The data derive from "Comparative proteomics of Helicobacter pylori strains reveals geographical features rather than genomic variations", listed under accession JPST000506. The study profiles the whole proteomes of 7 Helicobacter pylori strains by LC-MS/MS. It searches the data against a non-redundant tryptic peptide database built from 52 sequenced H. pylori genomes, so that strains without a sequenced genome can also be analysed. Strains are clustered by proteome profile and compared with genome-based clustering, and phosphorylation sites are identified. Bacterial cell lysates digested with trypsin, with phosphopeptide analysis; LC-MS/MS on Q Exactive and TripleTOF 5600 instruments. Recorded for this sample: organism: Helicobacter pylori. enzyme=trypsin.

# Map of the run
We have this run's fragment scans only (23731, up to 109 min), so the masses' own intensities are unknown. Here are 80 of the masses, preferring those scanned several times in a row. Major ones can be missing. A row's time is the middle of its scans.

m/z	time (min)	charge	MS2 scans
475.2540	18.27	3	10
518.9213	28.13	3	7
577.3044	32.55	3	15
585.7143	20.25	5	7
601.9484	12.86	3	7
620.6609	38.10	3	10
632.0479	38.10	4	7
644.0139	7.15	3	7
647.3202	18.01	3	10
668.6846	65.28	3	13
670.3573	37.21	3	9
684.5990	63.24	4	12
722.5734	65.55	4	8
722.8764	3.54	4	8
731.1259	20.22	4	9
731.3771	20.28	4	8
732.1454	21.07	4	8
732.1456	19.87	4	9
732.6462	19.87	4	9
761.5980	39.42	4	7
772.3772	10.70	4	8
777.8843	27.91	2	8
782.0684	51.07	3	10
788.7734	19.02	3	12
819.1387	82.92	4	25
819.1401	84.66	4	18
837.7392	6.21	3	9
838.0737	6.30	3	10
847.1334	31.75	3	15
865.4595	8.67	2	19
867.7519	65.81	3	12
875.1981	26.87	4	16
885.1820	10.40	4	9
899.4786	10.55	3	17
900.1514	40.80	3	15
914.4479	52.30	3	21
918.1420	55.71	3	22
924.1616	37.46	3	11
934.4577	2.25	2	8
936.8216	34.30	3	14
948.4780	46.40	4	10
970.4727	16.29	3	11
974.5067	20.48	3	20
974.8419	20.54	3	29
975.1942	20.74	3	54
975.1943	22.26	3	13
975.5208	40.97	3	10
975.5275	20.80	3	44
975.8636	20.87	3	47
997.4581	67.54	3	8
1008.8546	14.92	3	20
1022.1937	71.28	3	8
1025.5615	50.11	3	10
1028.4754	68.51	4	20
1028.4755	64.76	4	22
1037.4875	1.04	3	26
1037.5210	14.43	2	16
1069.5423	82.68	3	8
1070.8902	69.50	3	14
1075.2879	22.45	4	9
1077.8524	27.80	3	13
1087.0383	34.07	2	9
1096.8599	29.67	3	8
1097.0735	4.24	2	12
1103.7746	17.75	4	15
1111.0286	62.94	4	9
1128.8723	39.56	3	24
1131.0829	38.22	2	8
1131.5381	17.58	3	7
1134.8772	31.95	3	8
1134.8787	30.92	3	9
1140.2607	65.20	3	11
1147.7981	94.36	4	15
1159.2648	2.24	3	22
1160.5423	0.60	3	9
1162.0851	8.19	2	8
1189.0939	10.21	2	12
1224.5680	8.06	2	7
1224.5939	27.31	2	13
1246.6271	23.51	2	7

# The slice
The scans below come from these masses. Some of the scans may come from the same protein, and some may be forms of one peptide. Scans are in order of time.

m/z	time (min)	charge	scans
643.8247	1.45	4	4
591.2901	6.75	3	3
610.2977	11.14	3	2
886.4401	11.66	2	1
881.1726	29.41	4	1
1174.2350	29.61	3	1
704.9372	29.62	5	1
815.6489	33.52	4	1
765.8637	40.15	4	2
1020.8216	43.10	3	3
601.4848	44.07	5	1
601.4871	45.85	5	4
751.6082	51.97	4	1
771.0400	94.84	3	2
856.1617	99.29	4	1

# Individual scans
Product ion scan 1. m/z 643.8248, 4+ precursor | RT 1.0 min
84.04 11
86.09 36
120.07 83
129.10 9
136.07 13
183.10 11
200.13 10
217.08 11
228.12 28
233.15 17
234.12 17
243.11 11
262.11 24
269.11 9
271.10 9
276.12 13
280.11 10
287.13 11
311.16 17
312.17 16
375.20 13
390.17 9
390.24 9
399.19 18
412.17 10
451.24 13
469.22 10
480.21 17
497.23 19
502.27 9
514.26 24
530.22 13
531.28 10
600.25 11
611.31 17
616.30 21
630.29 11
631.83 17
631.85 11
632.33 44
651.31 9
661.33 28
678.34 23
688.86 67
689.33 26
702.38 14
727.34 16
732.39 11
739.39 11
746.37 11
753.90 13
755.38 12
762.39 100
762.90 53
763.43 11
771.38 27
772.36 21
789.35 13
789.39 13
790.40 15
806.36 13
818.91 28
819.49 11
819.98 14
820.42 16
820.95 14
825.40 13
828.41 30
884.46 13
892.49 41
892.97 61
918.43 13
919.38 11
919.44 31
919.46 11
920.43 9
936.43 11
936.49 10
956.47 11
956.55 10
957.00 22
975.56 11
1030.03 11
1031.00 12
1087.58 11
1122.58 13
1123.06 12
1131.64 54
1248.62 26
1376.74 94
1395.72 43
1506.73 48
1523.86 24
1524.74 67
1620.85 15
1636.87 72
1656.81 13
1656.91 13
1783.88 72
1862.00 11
Rank 1: INTANFQFLFNMGVRMNLARSK (confidence 0.95)
Fragment annotation: {"390.24": "y3+", "975.56": "y8+", "1131.64": "y10+", "631.85": "y11++", "1376.74": "y12+", "688.86": "y12++", "762.39": "y13++", "1636.87": "y14+", "892.49": "y15++", "1030.03": "y17++", "1122.58": "y19++", "820.42": "y21+++", "514.26": "b5+", "661.33": "b6+", "789.39": "b7+", "497.23": "b5-NH3+", "771.38": "b7-H2O+", "772.36": "b7-NH3+", "918.43": "b8-H2O+", "919.44": "b8-NH3+"}

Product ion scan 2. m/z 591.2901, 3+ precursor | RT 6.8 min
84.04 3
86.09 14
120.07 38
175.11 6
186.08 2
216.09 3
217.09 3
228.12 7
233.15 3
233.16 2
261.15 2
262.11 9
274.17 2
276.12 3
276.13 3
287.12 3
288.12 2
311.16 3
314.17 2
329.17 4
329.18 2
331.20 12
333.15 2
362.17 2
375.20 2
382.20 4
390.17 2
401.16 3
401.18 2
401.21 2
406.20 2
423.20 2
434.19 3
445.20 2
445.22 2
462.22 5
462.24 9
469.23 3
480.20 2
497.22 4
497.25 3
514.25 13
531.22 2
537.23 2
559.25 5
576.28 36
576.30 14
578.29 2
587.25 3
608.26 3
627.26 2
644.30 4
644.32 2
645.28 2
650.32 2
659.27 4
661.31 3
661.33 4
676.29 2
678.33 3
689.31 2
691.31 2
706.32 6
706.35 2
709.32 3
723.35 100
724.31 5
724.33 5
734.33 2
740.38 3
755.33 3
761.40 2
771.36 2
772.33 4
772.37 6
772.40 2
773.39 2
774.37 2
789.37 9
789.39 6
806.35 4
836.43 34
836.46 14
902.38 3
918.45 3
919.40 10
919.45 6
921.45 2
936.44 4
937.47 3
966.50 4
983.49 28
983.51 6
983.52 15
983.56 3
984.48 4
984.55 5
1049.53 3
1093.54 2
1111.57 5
Compared with scan 1, the neutral mass is about 800.42 Da lighter. Shared peaks include that scan's b5+, b6+ and b7+.
Rank 1: INTANFQFLFNMGVR (confidence 0.99)
Fragment annotation: {"331.20": "y3+", "462.24": "y4+", "576.30": "y5+", "723.35": "y6+", "836.43": "y7+", "983.51": "y8+", "1111.57": "y9+", "329.18": "b3+", "514.25": "b5+", "661.33": "b6+", "789.39": "b7+", "936.44": "b8+", "1049.53": "b9+", "445.22": "y4-NH3+", "706.32": "y6-NH3+", "966.50": "y8-NH3+", "678.33": "y11-NH3++", "382.20": "b4-H2O+", "644.30": "b6-NH3+", "771.36": "b7-H2O+", "772.37": "b7-NH3+", "918.45": "b8-H2O+", "919.45": "b8-NH3+", "375.20": "internal LFN", "401.18": "internal NTAN", "423.20": "internal FQF", "84.04": "Q-NH3 immonium"}

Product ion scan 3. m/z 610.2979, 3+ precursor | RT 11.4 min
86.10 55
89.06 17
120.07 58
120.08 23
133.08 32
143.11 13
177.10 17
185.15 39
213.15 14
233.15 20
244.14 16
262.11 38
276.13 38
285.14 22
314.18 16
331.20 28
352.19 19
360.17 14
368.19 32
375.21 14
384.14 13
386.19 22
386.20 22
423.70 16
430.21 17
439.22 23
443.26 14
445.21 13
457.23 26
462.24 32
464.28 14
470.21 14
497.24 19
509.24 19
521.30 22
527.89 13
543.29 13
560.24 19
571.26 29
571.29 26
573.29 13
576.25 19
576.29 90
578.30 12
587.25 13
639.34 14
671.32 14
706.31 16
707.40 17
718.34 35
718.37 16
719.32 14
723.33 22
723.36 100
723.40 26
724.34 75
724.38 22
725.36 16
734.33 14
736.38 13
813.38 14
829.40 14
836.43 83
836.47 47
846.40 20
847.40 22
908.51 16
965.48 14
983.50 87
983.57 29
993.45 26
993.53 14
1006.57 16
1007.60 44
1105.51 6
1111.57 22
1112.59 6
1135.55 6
Relative to scan 2, this peptide measures about 57.02 Da heavier. Recurring here: that scan's y3+, y4+, y5+, y6+, y7+, y8+ and y9+. Moved by the same mass: that scan's b3+ to 386.20, b7+ to 846.40, b8+ to 993.45.
Rank 1: (cam)-INTANFQFLFNMGVR (confidence 0.70)
Fragment annotation: {"331.20": "y3+", "462.24": "y4+", "576.29": "y5+", "723.36": "y6+", "836.43": "y7+", "983.50": "y8+", "1111.57": "y9+", "386.20": "b3+", "457.23": "b4+", "571.29": "b5+", "718.34": "b6+", "846.40": "b7+", "993.45": "b8+", "314.18": "y3-NH3+", "368.19": "b3-H2O+", "439.22": "b4-H2O+", "829.40": "b7-NH3+", "543.29": "a5+", "965.48": "a8+", "86.10": "L/I immonium", "120.08": "F immonium"}

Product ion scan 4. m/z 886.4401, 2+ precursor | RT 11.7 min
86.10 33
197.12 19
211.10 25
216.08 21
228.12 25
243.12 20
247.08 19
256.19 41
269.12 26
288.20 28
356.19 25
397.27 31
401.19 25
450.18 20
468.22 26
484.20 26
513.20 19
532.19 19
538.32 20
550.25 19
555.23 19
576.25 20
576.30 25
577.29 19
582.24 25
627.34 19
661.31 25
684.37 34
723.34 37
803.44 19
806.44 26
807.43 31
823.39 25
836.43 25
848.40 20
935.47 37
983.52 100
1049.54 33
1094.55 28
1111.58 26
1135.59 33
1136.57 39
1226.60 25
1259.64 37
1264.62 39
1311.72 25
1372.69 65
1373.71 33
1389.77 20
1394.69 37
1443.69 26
Same neutral mass as scan 2, in a different charge state, but 5 min later. The peaks in common include that scan's b9+, y5+, y7+, y8+ and y9+.
Rank 1: INTANFQFLFNMGVR (confidence 0.90)
Fragment annotation: {"576.30": "y5+", "836.43": "y7+", "983.52": "y8+", "1111.58": "y9+", "1372.69": "y11+", "1049.54": "b9+", "1094.55": "y9-NH3+", "450.18": "internal FNMG", "86.10": "L/I immonium"}

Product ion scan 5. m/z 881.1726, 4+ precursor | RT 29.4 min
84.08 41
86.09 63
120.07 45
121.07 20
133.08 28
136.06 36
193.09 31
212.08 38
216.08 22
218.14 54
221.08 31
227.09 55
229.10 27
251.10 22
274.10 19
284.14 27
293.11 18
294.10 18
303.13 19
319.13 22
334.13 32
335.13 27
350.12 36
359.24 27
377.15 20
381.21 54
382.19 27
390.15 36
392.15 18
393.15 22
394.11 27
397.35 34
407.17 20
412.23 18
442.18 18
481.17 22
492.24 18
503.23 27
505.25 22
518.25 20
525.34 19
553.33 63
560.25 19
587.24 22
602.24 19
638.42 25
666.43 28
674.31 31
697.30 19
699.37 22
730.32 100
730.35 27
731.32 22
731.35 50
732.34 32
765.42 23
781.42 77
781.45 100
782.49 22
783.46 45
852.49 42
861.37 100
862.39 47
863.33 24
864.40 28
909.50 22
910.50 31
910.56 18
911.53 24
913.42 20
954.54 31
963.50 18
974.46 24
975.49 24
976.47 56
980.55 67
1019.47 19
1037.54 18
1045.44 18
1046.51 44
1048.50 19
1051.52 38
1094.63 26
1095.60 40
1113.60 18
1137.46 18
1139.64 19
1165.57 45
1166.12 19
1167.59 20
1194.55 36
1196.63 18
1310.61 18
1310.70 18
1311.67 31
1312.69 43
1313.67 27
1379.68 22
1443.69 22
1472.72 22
Rank 1: RPSVLLDAGAN(deam)TDC(cam)KPEYLIDFALMGYEYAK (confidence 0.98)
Fragment annotation: {"381.21": "y3+", "730.35": "y6+", "861.37": "y7+", "974.46": "y8+", "666.43": "b6+", "781.45": "b7+", "852.49": "b8+", "909.50": "b9+", "980.55": "b10+", "1095.60": "b11+", "1196.63": "b12+", "1311.67": "b13+", "913.42": "b17++", "1051.52": "b19++", "1165.57": "b21++", "492.24": "y4-H2O+", "86.09": "L/I immonium"}

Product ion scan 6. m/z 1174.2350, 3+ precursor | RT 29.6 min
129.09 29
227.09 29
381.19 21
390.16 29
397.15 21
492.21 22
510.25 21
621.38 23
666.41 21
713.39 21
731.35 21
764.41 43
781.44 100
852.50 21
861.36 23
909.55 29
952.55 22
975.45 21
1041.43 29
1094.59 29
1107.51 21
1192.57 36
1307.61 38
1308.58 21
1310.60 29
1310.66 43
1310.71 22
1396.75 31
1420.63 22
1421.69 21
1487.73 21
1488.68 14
Rank 1: RPSVLLDAGANTDC(cam)KPEYLIDFALMGYEYAK (confidence 0.60)
Fragment annotation: {"510.25": "y4+", "1192.57": "y10+", "1307.61": "y11+", "852.50": "b8+", "1094.59": "b11+", "1310.66": "b13+"}

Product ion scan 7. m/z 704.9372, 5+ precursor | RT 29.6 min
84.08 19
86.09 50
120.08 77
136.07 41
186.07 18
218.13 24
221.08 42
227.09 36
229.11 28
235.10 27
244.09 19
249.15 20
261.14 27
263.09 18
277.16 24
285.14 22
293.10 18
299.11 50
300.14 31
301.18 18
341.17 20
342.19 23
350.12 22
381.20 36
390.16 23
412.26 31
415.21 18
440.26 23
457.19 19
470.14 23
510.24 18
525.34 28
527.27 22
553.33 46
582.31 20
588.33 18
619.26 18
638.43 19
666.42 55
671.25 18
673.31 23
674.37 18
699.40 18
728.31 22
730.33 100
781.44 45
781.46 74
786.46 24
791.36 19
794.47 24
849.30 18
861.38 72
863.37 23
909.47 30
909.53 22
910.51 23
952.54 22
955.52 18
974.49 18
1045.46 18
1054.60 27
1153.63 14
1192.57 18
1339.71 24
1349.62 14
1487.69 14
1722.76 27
Compared with scan 5, the neutral mass is about 1.01 Da lighter. Recurring here: scan 5's b6+, b7+ and y7+.
Rank 1: RPSVLLDAGANTDC(cam)KPEYLIDFALMGYEYAK (confidence 0.90)
Fragment annotation: {"673.31": "y5+", "730.33": "y6+", "861.38": "y7+", "1192.57": "y10+", "440.26": "b4+", "666.42": "b6+", "781.46": "b7+", "909.53": "b9+", "244.09": "internal DAG", "390.16": "internal PEY", "86.09": "L/I immonium"}

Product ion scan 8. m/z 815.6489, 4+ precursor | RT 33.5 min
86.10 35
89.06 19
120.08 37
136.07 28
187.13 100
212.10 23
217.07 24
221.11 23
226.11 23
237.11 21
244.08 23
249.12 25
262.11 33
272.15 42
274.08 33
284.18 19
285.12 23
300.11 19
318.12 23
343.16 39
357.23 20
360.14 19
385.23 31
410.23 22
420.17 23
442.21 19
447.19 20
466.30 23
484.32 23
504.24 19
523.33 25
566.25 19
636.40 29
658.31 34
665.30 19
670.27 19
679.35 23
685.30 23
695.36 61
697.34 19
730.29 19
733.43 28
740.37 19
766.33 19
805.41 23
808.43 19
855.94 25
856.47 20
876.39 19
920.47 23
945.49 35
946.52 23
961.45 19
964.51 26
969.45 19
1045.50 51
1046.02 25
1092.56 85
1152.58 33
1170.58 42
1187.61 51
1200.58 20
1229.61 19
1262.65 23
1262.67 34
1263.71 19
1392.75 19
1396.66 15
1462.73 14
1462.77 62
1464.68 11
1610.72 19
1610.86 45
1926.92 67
Rank 1: TIGLVGLGDQDTYSETFAEGIFHIYEK(cam)AK (confidence 0.20); TIGLVGLGDQDTYSETFAEGIFHIYE(cam)KAK (confidence 0.10); TIGLVGLGDQDTYSETFAEGIFHIYEKAK(cam) (confidence 0.05)
Positional isomers that this scan does not fully resolve.
Fragment annotation (first sequence): {"695.36": "y5+", "808.43": "y6+", "945.49": "y7+", "1092.56": "y8+", "1262.67": "y10+", "1462.77": "y12+", "805.41": "y13++", "855.94": "y14++", "920.47": "y15++", "1926.92": "y16+", "1045.50": "y17++", "697.34": "y17+++", "385.23": "b4+", "484.32": "b5+", "1170.58": "b12+", "466.30": "b5-H2O+", "523.33": "b6-H2O+", "636.40": "b7-H2O+", "1152.58": "b12-H2O+", "86.10": "L/I immonium", "120.08": "F immonium", "136.07": "Y immonium"}

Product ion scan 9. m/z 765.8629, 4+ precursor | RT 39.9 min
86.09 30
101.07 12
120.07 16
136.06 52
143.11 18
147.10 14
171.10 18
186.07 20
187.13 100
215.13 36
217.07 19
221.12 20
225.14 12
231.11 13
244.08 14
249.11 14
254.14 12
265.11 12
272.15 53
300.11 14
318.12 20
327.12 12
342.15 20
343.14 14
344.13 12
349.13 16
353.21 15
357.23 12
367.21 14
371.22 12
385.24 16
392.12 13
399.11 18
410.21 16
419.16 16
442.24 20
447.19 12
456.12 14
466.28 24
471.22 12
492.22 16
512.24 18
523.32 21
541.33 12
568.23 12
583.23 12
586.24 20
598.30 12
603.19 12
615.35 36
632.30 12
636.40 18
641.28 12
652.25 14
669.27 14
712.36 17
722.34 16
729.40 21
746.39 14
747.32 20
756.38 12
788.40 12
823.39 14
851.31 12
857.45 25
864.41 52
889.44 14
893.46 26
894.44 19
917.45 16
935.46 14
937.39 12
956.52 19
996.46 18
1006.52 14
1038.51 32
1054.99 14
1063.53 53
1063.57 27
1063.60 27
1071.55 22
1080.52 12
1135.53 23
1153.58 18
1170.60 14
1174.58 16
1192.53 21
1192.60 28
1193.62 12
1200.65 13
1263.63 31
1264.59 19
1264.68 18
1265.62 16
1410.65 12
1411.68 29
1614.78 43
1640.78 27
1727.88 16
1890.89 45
Rank 1: TIGLVGLGDQDTYSETFAEGIFH(cam)IYEK (confidence 0.55); TIGLVGLGDQDTYSETFAEGIFHIYE(cam)K (confidence 0.15)
Positional isomers that this scan does not fully resolve.
Fragment annotation (first sequence): {"746.39": "y5+", "893.46": "y6+", "1006.52": "y7+", "1063.57": "y8+", "1192.60": "y9+", "1263.63": "y10+", "756.38": "y12++", "1640.78": "y13+", "864.41": "y14++", "1890.89": "y15+", "996.46": "y16++", "385.24": "b4+", "541.33": "b6+", "1170.60": "b12+", "1174.58": "y9-H2O+", "523.32": "b6-H2O+", "636.40": "b7-H2O+", "1153.58": "b12-NH3+", "101.07": "Q immonium"}

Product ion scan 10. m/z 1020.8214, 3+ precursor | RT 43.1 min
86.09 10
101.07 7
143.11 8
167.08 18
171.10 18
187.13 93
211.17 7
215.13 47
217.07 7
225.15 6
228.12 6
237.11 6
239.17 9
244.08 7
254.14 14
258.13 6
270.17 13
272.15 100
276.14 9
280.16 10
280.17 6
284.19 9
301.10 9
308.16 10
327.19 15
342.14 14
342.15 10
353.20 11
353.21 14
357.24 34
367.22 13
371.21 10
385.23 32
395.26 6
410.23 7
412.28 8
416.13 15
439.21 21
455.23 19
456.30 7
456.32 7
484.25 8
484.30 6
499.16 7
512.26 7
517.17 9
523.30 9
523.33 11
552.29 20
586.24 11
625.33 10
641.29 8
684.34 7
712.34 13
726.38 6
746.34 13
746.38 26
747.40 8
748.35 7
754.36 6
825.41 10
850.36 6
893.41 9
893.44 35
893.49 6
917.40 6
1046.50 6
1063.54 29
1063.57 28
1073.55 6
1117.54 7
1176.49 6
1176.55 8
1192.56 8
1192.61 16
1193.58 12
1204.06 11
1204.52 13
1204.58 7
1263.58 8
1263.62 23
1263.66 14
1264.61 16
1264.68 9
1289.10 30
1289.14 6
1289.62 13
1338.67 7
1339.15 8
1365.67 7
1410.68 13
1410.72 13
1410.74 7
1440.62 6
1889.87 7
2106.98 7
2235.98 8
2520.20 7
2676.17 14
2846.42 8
Rank 1: TIGLVGLGDQDTYSETFAEGIFH(cam)IYEK (confidence 0.30); TIGLVGLGDQDTYSETFAEGIFHIYE(cam)K (confidence 0.05)
Positional isomers that this scan does not fully resolve.
Fragment annotation (first sequence): {"552.29": "y4+", "746.38": "y5+", "893.44": "y6+", "1063.57": "y8+", "1192.61": "y9+", "1263.62": "y10+", "1410.72": "y11+", "2106.98": "y17+", "1204.06": "y20++", "2520.20": "y21+", "1289.10": "y22++", "2846.42": "y25+", "747.40": "y12-H2O++", "523.33": "b6-H2O+", "86.09": "L/I immonium"}

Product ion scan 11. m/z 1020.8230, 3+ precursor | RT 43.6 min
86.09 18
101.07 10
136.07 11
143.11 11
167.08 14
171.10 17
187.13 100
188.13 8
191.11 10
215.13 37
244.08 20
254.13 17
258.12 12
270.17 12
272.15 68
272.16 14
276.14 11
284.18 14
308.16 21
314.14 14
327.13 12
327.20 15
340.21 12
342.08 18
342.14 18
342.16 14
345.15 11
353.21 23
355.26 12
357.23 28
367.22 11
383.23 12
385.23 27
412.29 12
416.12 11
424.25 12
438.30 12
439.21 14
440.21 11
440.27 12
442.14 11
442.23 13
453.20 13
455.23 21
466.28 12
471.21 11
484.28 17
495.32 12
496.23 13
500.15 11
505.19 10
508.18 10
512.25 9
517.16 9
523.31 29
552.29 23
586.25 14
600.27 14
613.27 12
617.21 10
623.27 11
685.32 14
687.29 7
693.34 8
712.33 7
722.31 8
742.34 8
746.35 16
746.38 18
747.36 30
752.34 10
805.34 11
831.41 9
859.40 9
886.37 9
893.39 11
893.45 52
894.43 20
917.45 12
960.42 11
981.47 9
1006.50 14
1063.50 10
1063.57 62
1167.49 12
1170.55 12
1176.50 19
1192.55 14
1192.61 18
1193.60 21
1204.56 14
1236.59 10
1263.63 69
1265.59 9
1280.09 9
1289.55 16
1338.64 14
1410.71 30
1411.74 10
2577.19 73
Rank 1: TIGLVGLGDQDTYSETFAEGIFHIYE(cam)K (confidence 0.20); TIGLVGLGDQDTYSETFAEGIFH(cam)IYEK (confidence 0.15)
Positional isomers that this scan does not fully resolve.
Fragment annotation (first sequence): {"496.23": "y3+", "746.38": "y5+", "893.45": "y6+", "1063.57": "y8+", "1192.61": "y9+", "1263.63": "y10+", "1410.71": "y11+", "2577.19": "y22+", "1338.64": "y23++", "272.16": "b3+", "747.36": "y12-H2O++", "1280.09": "y22-H2O++", "523.31": "b6-H2O+", "86.09": "L/I immonium", "101.07": "Q immonium"}

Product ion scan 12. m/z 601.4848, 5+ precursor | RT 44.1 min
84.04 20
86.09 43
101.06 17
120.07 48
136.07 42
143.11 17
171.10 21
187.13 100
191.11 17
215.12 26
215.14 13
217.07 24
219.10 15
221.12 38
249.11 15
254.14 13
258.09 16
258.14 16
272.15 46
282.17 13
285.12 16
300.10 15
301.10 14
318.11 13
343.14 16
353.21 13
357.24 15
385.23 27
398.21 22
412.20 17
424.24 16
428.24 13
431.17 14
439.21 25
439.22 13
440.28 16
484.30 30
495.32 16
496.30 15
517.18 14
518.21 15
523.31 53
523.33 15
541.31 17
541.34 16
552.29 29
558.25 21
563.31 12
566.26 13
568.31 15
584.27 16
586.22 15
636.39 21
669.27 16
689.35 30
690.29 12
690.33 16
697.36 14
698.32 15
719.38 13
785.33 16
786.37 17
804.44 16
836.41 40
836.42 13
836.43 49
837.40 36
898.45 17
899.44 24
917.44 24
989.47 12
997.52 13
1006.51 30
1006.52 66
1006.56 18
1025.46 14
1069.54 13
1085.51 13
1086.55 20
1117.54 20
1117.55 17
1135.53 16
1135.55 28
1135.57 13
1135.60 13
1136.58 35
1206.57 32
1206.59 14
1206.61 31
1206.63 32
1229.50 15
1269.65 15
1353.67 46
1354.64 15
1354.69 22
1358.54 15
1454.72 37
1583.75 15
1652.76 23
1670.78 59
Rank 1: TIGLVGLGDQDTYSETFAEGIFHIYEK (confidence 0.99)
Fragment annotation: {"439.22": "y3+", "552.29": "y4+", "689.35": "y5+", "836.43": "y6+", "1006.52": "y8+", "1135.57": "y9+", "1206.61": "y10+", "1353.67": "y11+", "1454.72": "y12+", "1583.75": "y13+", "1670.78": "y14+", "917.44": "y15++", "1025.46": "y17++", "215.14": "b2+", "484.30": "b5+", "541.34": "b6+", "1069.54": "b11+", "1117.55": "y9-H2O+", "1652.76": "y14-H2O+", "523.33": "b6-H2O+", "636.39": "b7-H2O+", "86.09": "L/I immonium"}

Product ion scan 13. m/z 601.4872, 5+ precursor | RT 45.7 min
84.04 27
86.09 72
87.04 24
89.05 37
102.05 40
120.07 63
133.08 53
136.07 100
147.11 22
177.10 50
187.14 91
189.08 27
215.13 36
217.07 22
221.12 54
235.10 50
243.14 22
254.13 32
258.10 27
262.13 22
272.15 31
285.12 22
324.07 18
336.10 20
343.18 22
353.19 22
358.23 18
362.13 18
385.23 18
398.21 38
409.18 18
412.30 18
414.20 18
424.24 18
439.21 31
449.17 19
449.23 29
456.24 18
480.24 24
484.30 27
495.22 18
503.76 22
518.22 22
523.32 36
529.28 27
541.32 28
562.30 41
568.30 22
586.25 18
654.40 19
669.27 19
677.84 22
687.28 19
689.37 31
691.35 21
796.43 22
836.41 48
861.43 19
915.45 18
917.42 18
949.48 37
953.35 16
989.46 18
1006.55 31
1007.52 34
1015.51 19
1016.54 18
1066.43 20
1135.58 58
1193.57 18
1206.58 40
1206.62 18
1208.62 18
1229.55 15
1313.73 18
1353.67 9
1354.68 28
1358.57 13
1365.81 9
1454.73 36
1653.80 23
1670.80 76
The same precursor as scan 12, but 2 min later. The peaks in common include that scan's b5+, y9+, y10+, y11+, y12+ and y14+.
Rank 1: TIGLVGLGDQDTYSETFAEGIFHIYEK (confidence 0.90)
Fragment annotation: {"689.37": "y5+", "1006.55": "y8+", "1135.58": "y9+", "568.30": "y9++", "1206.62": "y10+", "1353.67": "y11+", "1454.73": "y12+", "1670.80": "y14+", "917.42": "y15++", "484.30": "b5+", "1653.80": "y14-NH3+", "523.32": "b6-H2O+", "86.09": "L/I immonium"}

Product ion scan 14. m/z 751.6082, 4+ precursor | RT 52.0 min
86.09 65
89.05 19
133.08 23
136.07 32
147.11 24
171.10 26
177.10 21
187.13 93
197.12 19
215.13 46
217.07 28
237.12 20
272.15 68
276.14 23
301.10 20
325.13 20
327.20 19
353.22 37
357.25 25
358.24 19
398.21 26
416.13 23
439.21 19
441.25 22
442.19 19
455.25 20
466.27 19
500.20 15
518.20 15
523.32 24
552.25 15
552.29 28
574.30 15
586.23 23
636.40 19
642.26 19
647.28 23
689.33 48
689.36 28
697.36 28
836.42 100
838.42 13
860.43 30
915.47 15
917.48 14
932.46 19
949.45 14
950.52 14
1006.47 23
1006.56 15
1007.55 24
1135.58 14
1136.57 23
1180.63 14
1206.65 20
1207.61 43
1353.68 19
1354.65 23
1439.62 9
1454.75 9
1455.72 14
The same neutral mass as scan 13, at another charge, but 6 min later. Shared peaks include that scan's y5+, y9+, y11+ and y12+.
Rank 1: TIGLVGLGDQDTYSETFAEGIFHIYEK (confidence 0.90)
Fragment annotation: {"147.11": "y1+", "439.21": "y3+", "552.29": "y4+", "689.36": "y5+", "836.42": "y6+", "1135.58": "y9+", "1353.68": "y11+", "1454.75": "y12+", "523.32": "b6-H2O+", "636.40": "b7-H2O+"}

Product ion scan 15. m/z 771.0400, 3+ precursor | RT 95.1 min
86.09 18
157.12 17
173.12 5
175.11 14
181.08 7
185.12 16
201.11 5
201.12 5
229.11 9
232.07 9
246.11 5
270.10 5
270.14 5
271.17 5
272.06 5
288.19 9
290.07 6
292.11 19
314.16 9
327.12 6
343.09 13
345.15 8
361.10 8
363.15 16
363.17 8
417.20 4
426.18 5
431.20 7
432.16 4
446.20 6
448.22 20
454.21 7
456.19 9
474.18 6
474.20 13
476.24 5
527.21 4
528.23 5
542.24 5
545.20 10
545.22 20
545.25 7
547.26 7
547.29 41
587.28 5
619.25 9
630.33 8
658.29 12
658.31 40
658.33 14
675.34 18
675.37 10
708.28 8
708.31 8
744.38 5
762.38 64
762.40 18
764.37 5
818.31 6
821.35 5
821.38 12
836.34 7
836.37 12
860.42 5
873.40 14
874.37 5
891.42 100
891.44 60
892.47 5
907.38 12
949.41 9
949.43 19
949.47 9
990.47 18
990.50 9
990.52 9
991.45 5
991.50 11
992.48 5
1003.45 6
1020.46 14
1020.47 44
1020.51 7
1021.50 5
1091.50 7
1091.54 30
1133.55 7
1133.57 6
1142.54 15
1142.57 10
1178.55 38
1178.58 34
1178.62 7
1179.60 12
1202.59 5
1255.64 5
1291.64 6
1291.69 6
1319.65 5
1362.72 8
Rank 1: AIEC(cam)AIYQAISTVESQVC(cam)LR (confidence 0.99)
Fragment annotation: {"675.37": "y5+", "762.40": "y6+", "891.44": "y7+", "990.50": "y8+", "1091.54": "y9+", "1178.58": "y10+", "1291.69": "y11+", "1362.72": "y12+", "474.20": "b4+", "658.33": "b6+", "821.38": "b7+", "949.43": "b8+", "1020.47": "b9+", "1133.57": "b10+", "744.38": "y6-H2O+", "456.19": "b4-H2O+", "1003.45": "b9-NH3+", "1202.59": "b11-H2O+", "363.17": "internal YQA", "417.20": "internal STVE"}

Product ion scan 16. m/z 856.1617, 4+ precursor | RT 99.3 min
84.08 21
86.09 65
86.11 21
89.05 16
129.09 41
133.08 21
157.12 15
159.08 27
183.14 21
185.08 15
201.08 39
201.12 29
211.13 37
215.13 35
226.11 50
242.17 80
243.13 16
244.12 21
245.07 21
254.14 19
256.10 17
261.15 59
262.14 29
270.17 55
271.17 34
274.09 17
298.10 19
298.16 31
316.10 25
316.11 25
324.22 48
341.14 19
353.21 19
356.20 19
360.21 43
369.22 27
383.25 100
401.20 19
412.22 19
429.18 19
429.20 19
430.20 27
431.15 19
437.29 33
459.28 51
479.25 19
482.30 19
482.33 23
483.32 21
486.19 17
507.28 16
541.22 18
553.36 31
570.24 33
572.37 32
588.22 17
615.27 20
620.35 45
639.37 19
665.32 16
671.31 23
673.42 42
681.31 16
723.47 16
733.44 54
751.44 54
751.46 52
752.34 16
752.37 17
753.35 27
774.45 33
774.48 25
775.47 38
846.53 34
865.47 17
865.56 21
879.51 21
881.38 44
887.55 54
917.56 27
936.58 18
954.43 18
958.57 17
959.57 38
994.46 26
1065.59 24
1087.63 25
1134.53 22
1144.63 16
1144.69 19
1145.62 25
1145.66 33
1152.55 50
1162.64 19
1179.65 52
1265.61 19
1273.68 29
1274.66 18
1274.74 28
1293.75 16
Rank 1: (cam)-VILVAPTAGAGDLQTDWEDFLGTLEASDFANK (confidence 0.35)
Fragment annotation: {"479.25": "y4+", "681.31": "y6+", "752.37": "y7+", "881.38": "y8+", "994.46": "y9+", "1152.55": "y11+", "1265.61": "y12+", "482.33": "b4+", "553.36": "b5+", "751.46": "b7+", "879.51": "b9+", "1134.53": "y11-H2O+", "723.47": "a7+", "84.08": "K-NH3 immonium", "86.09": "L/I immonium"}

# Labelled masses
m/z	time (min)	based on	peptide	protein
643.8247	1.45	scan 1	INTANFQFLFNMGVRMNLARSK	babA
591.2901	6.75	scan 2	INTANFQFLFNMGVR	babA
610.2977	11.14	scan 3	(cam)-INTANFQFLFNMGVR (uncertain)	babA, if the peptide is right
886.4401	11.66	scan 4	INTANFQFLFNMGVR	babA
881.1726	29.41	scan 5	RPSVLLDAGAN(deam)TDC(cam)KPEYLIDFALMGYEYAK	plsX
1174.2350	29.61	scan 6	RPSVLLDAGANTDC(cam)KPEYLIDFALMGYEYAK (uncertain)	plsX, if the peptide is right
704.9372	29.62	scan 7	RPSVLLDAGANTDC(cam)KPEYLIDFALMGYEYAK	plsX
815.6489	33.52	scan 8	TIGLVGLGDQDTYSETFAEGIFHIYEK(cam)AK (only a guess)	fldA, if the peptide is right
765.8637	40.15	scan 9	TIGLVGLGDQDTYSETFAEGIFH(cam)IYEK (uncertain)	fldA, if the peptide is right
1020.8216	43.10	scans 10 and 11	TIGLVGLGDQDTYSETFAEGIFH(cam)IYEK (only a guess)	fldA, if the peptide is right
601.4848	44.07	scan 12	TIGLVGLGDQDTYSETFAEGIFHIYEK	fldA
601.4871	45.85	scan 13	TIGLVGLGDQDTYSETFAEGIFHIYEK	fldA
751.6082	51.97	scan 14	TIGLVGLGDQDTYSETFAEGIFHIYEK	fldA
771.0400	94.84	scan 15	AIEC(cam)AIYQAISTVESQVC(cam)LR	a variant or close relative of plsX
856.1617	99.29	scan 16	(cam)-VILVAPTAGAGDLQTDWEDFLGTLEASDFANK (only a guess)	fldA, if the peptide is right

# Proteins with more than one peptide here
- Scans 1, 2 and 4: 2 peptides of BabA (babA, A0A0A8TSL2). These scans cover residues 679-700 of its 749 residues. Scan 3 may belong here too.
- Scans 5, 7 and 15: 2 peptides of Phosphate acyltransferase (plsX, O24993) or of its close relatives. Scan 6 may belong here too.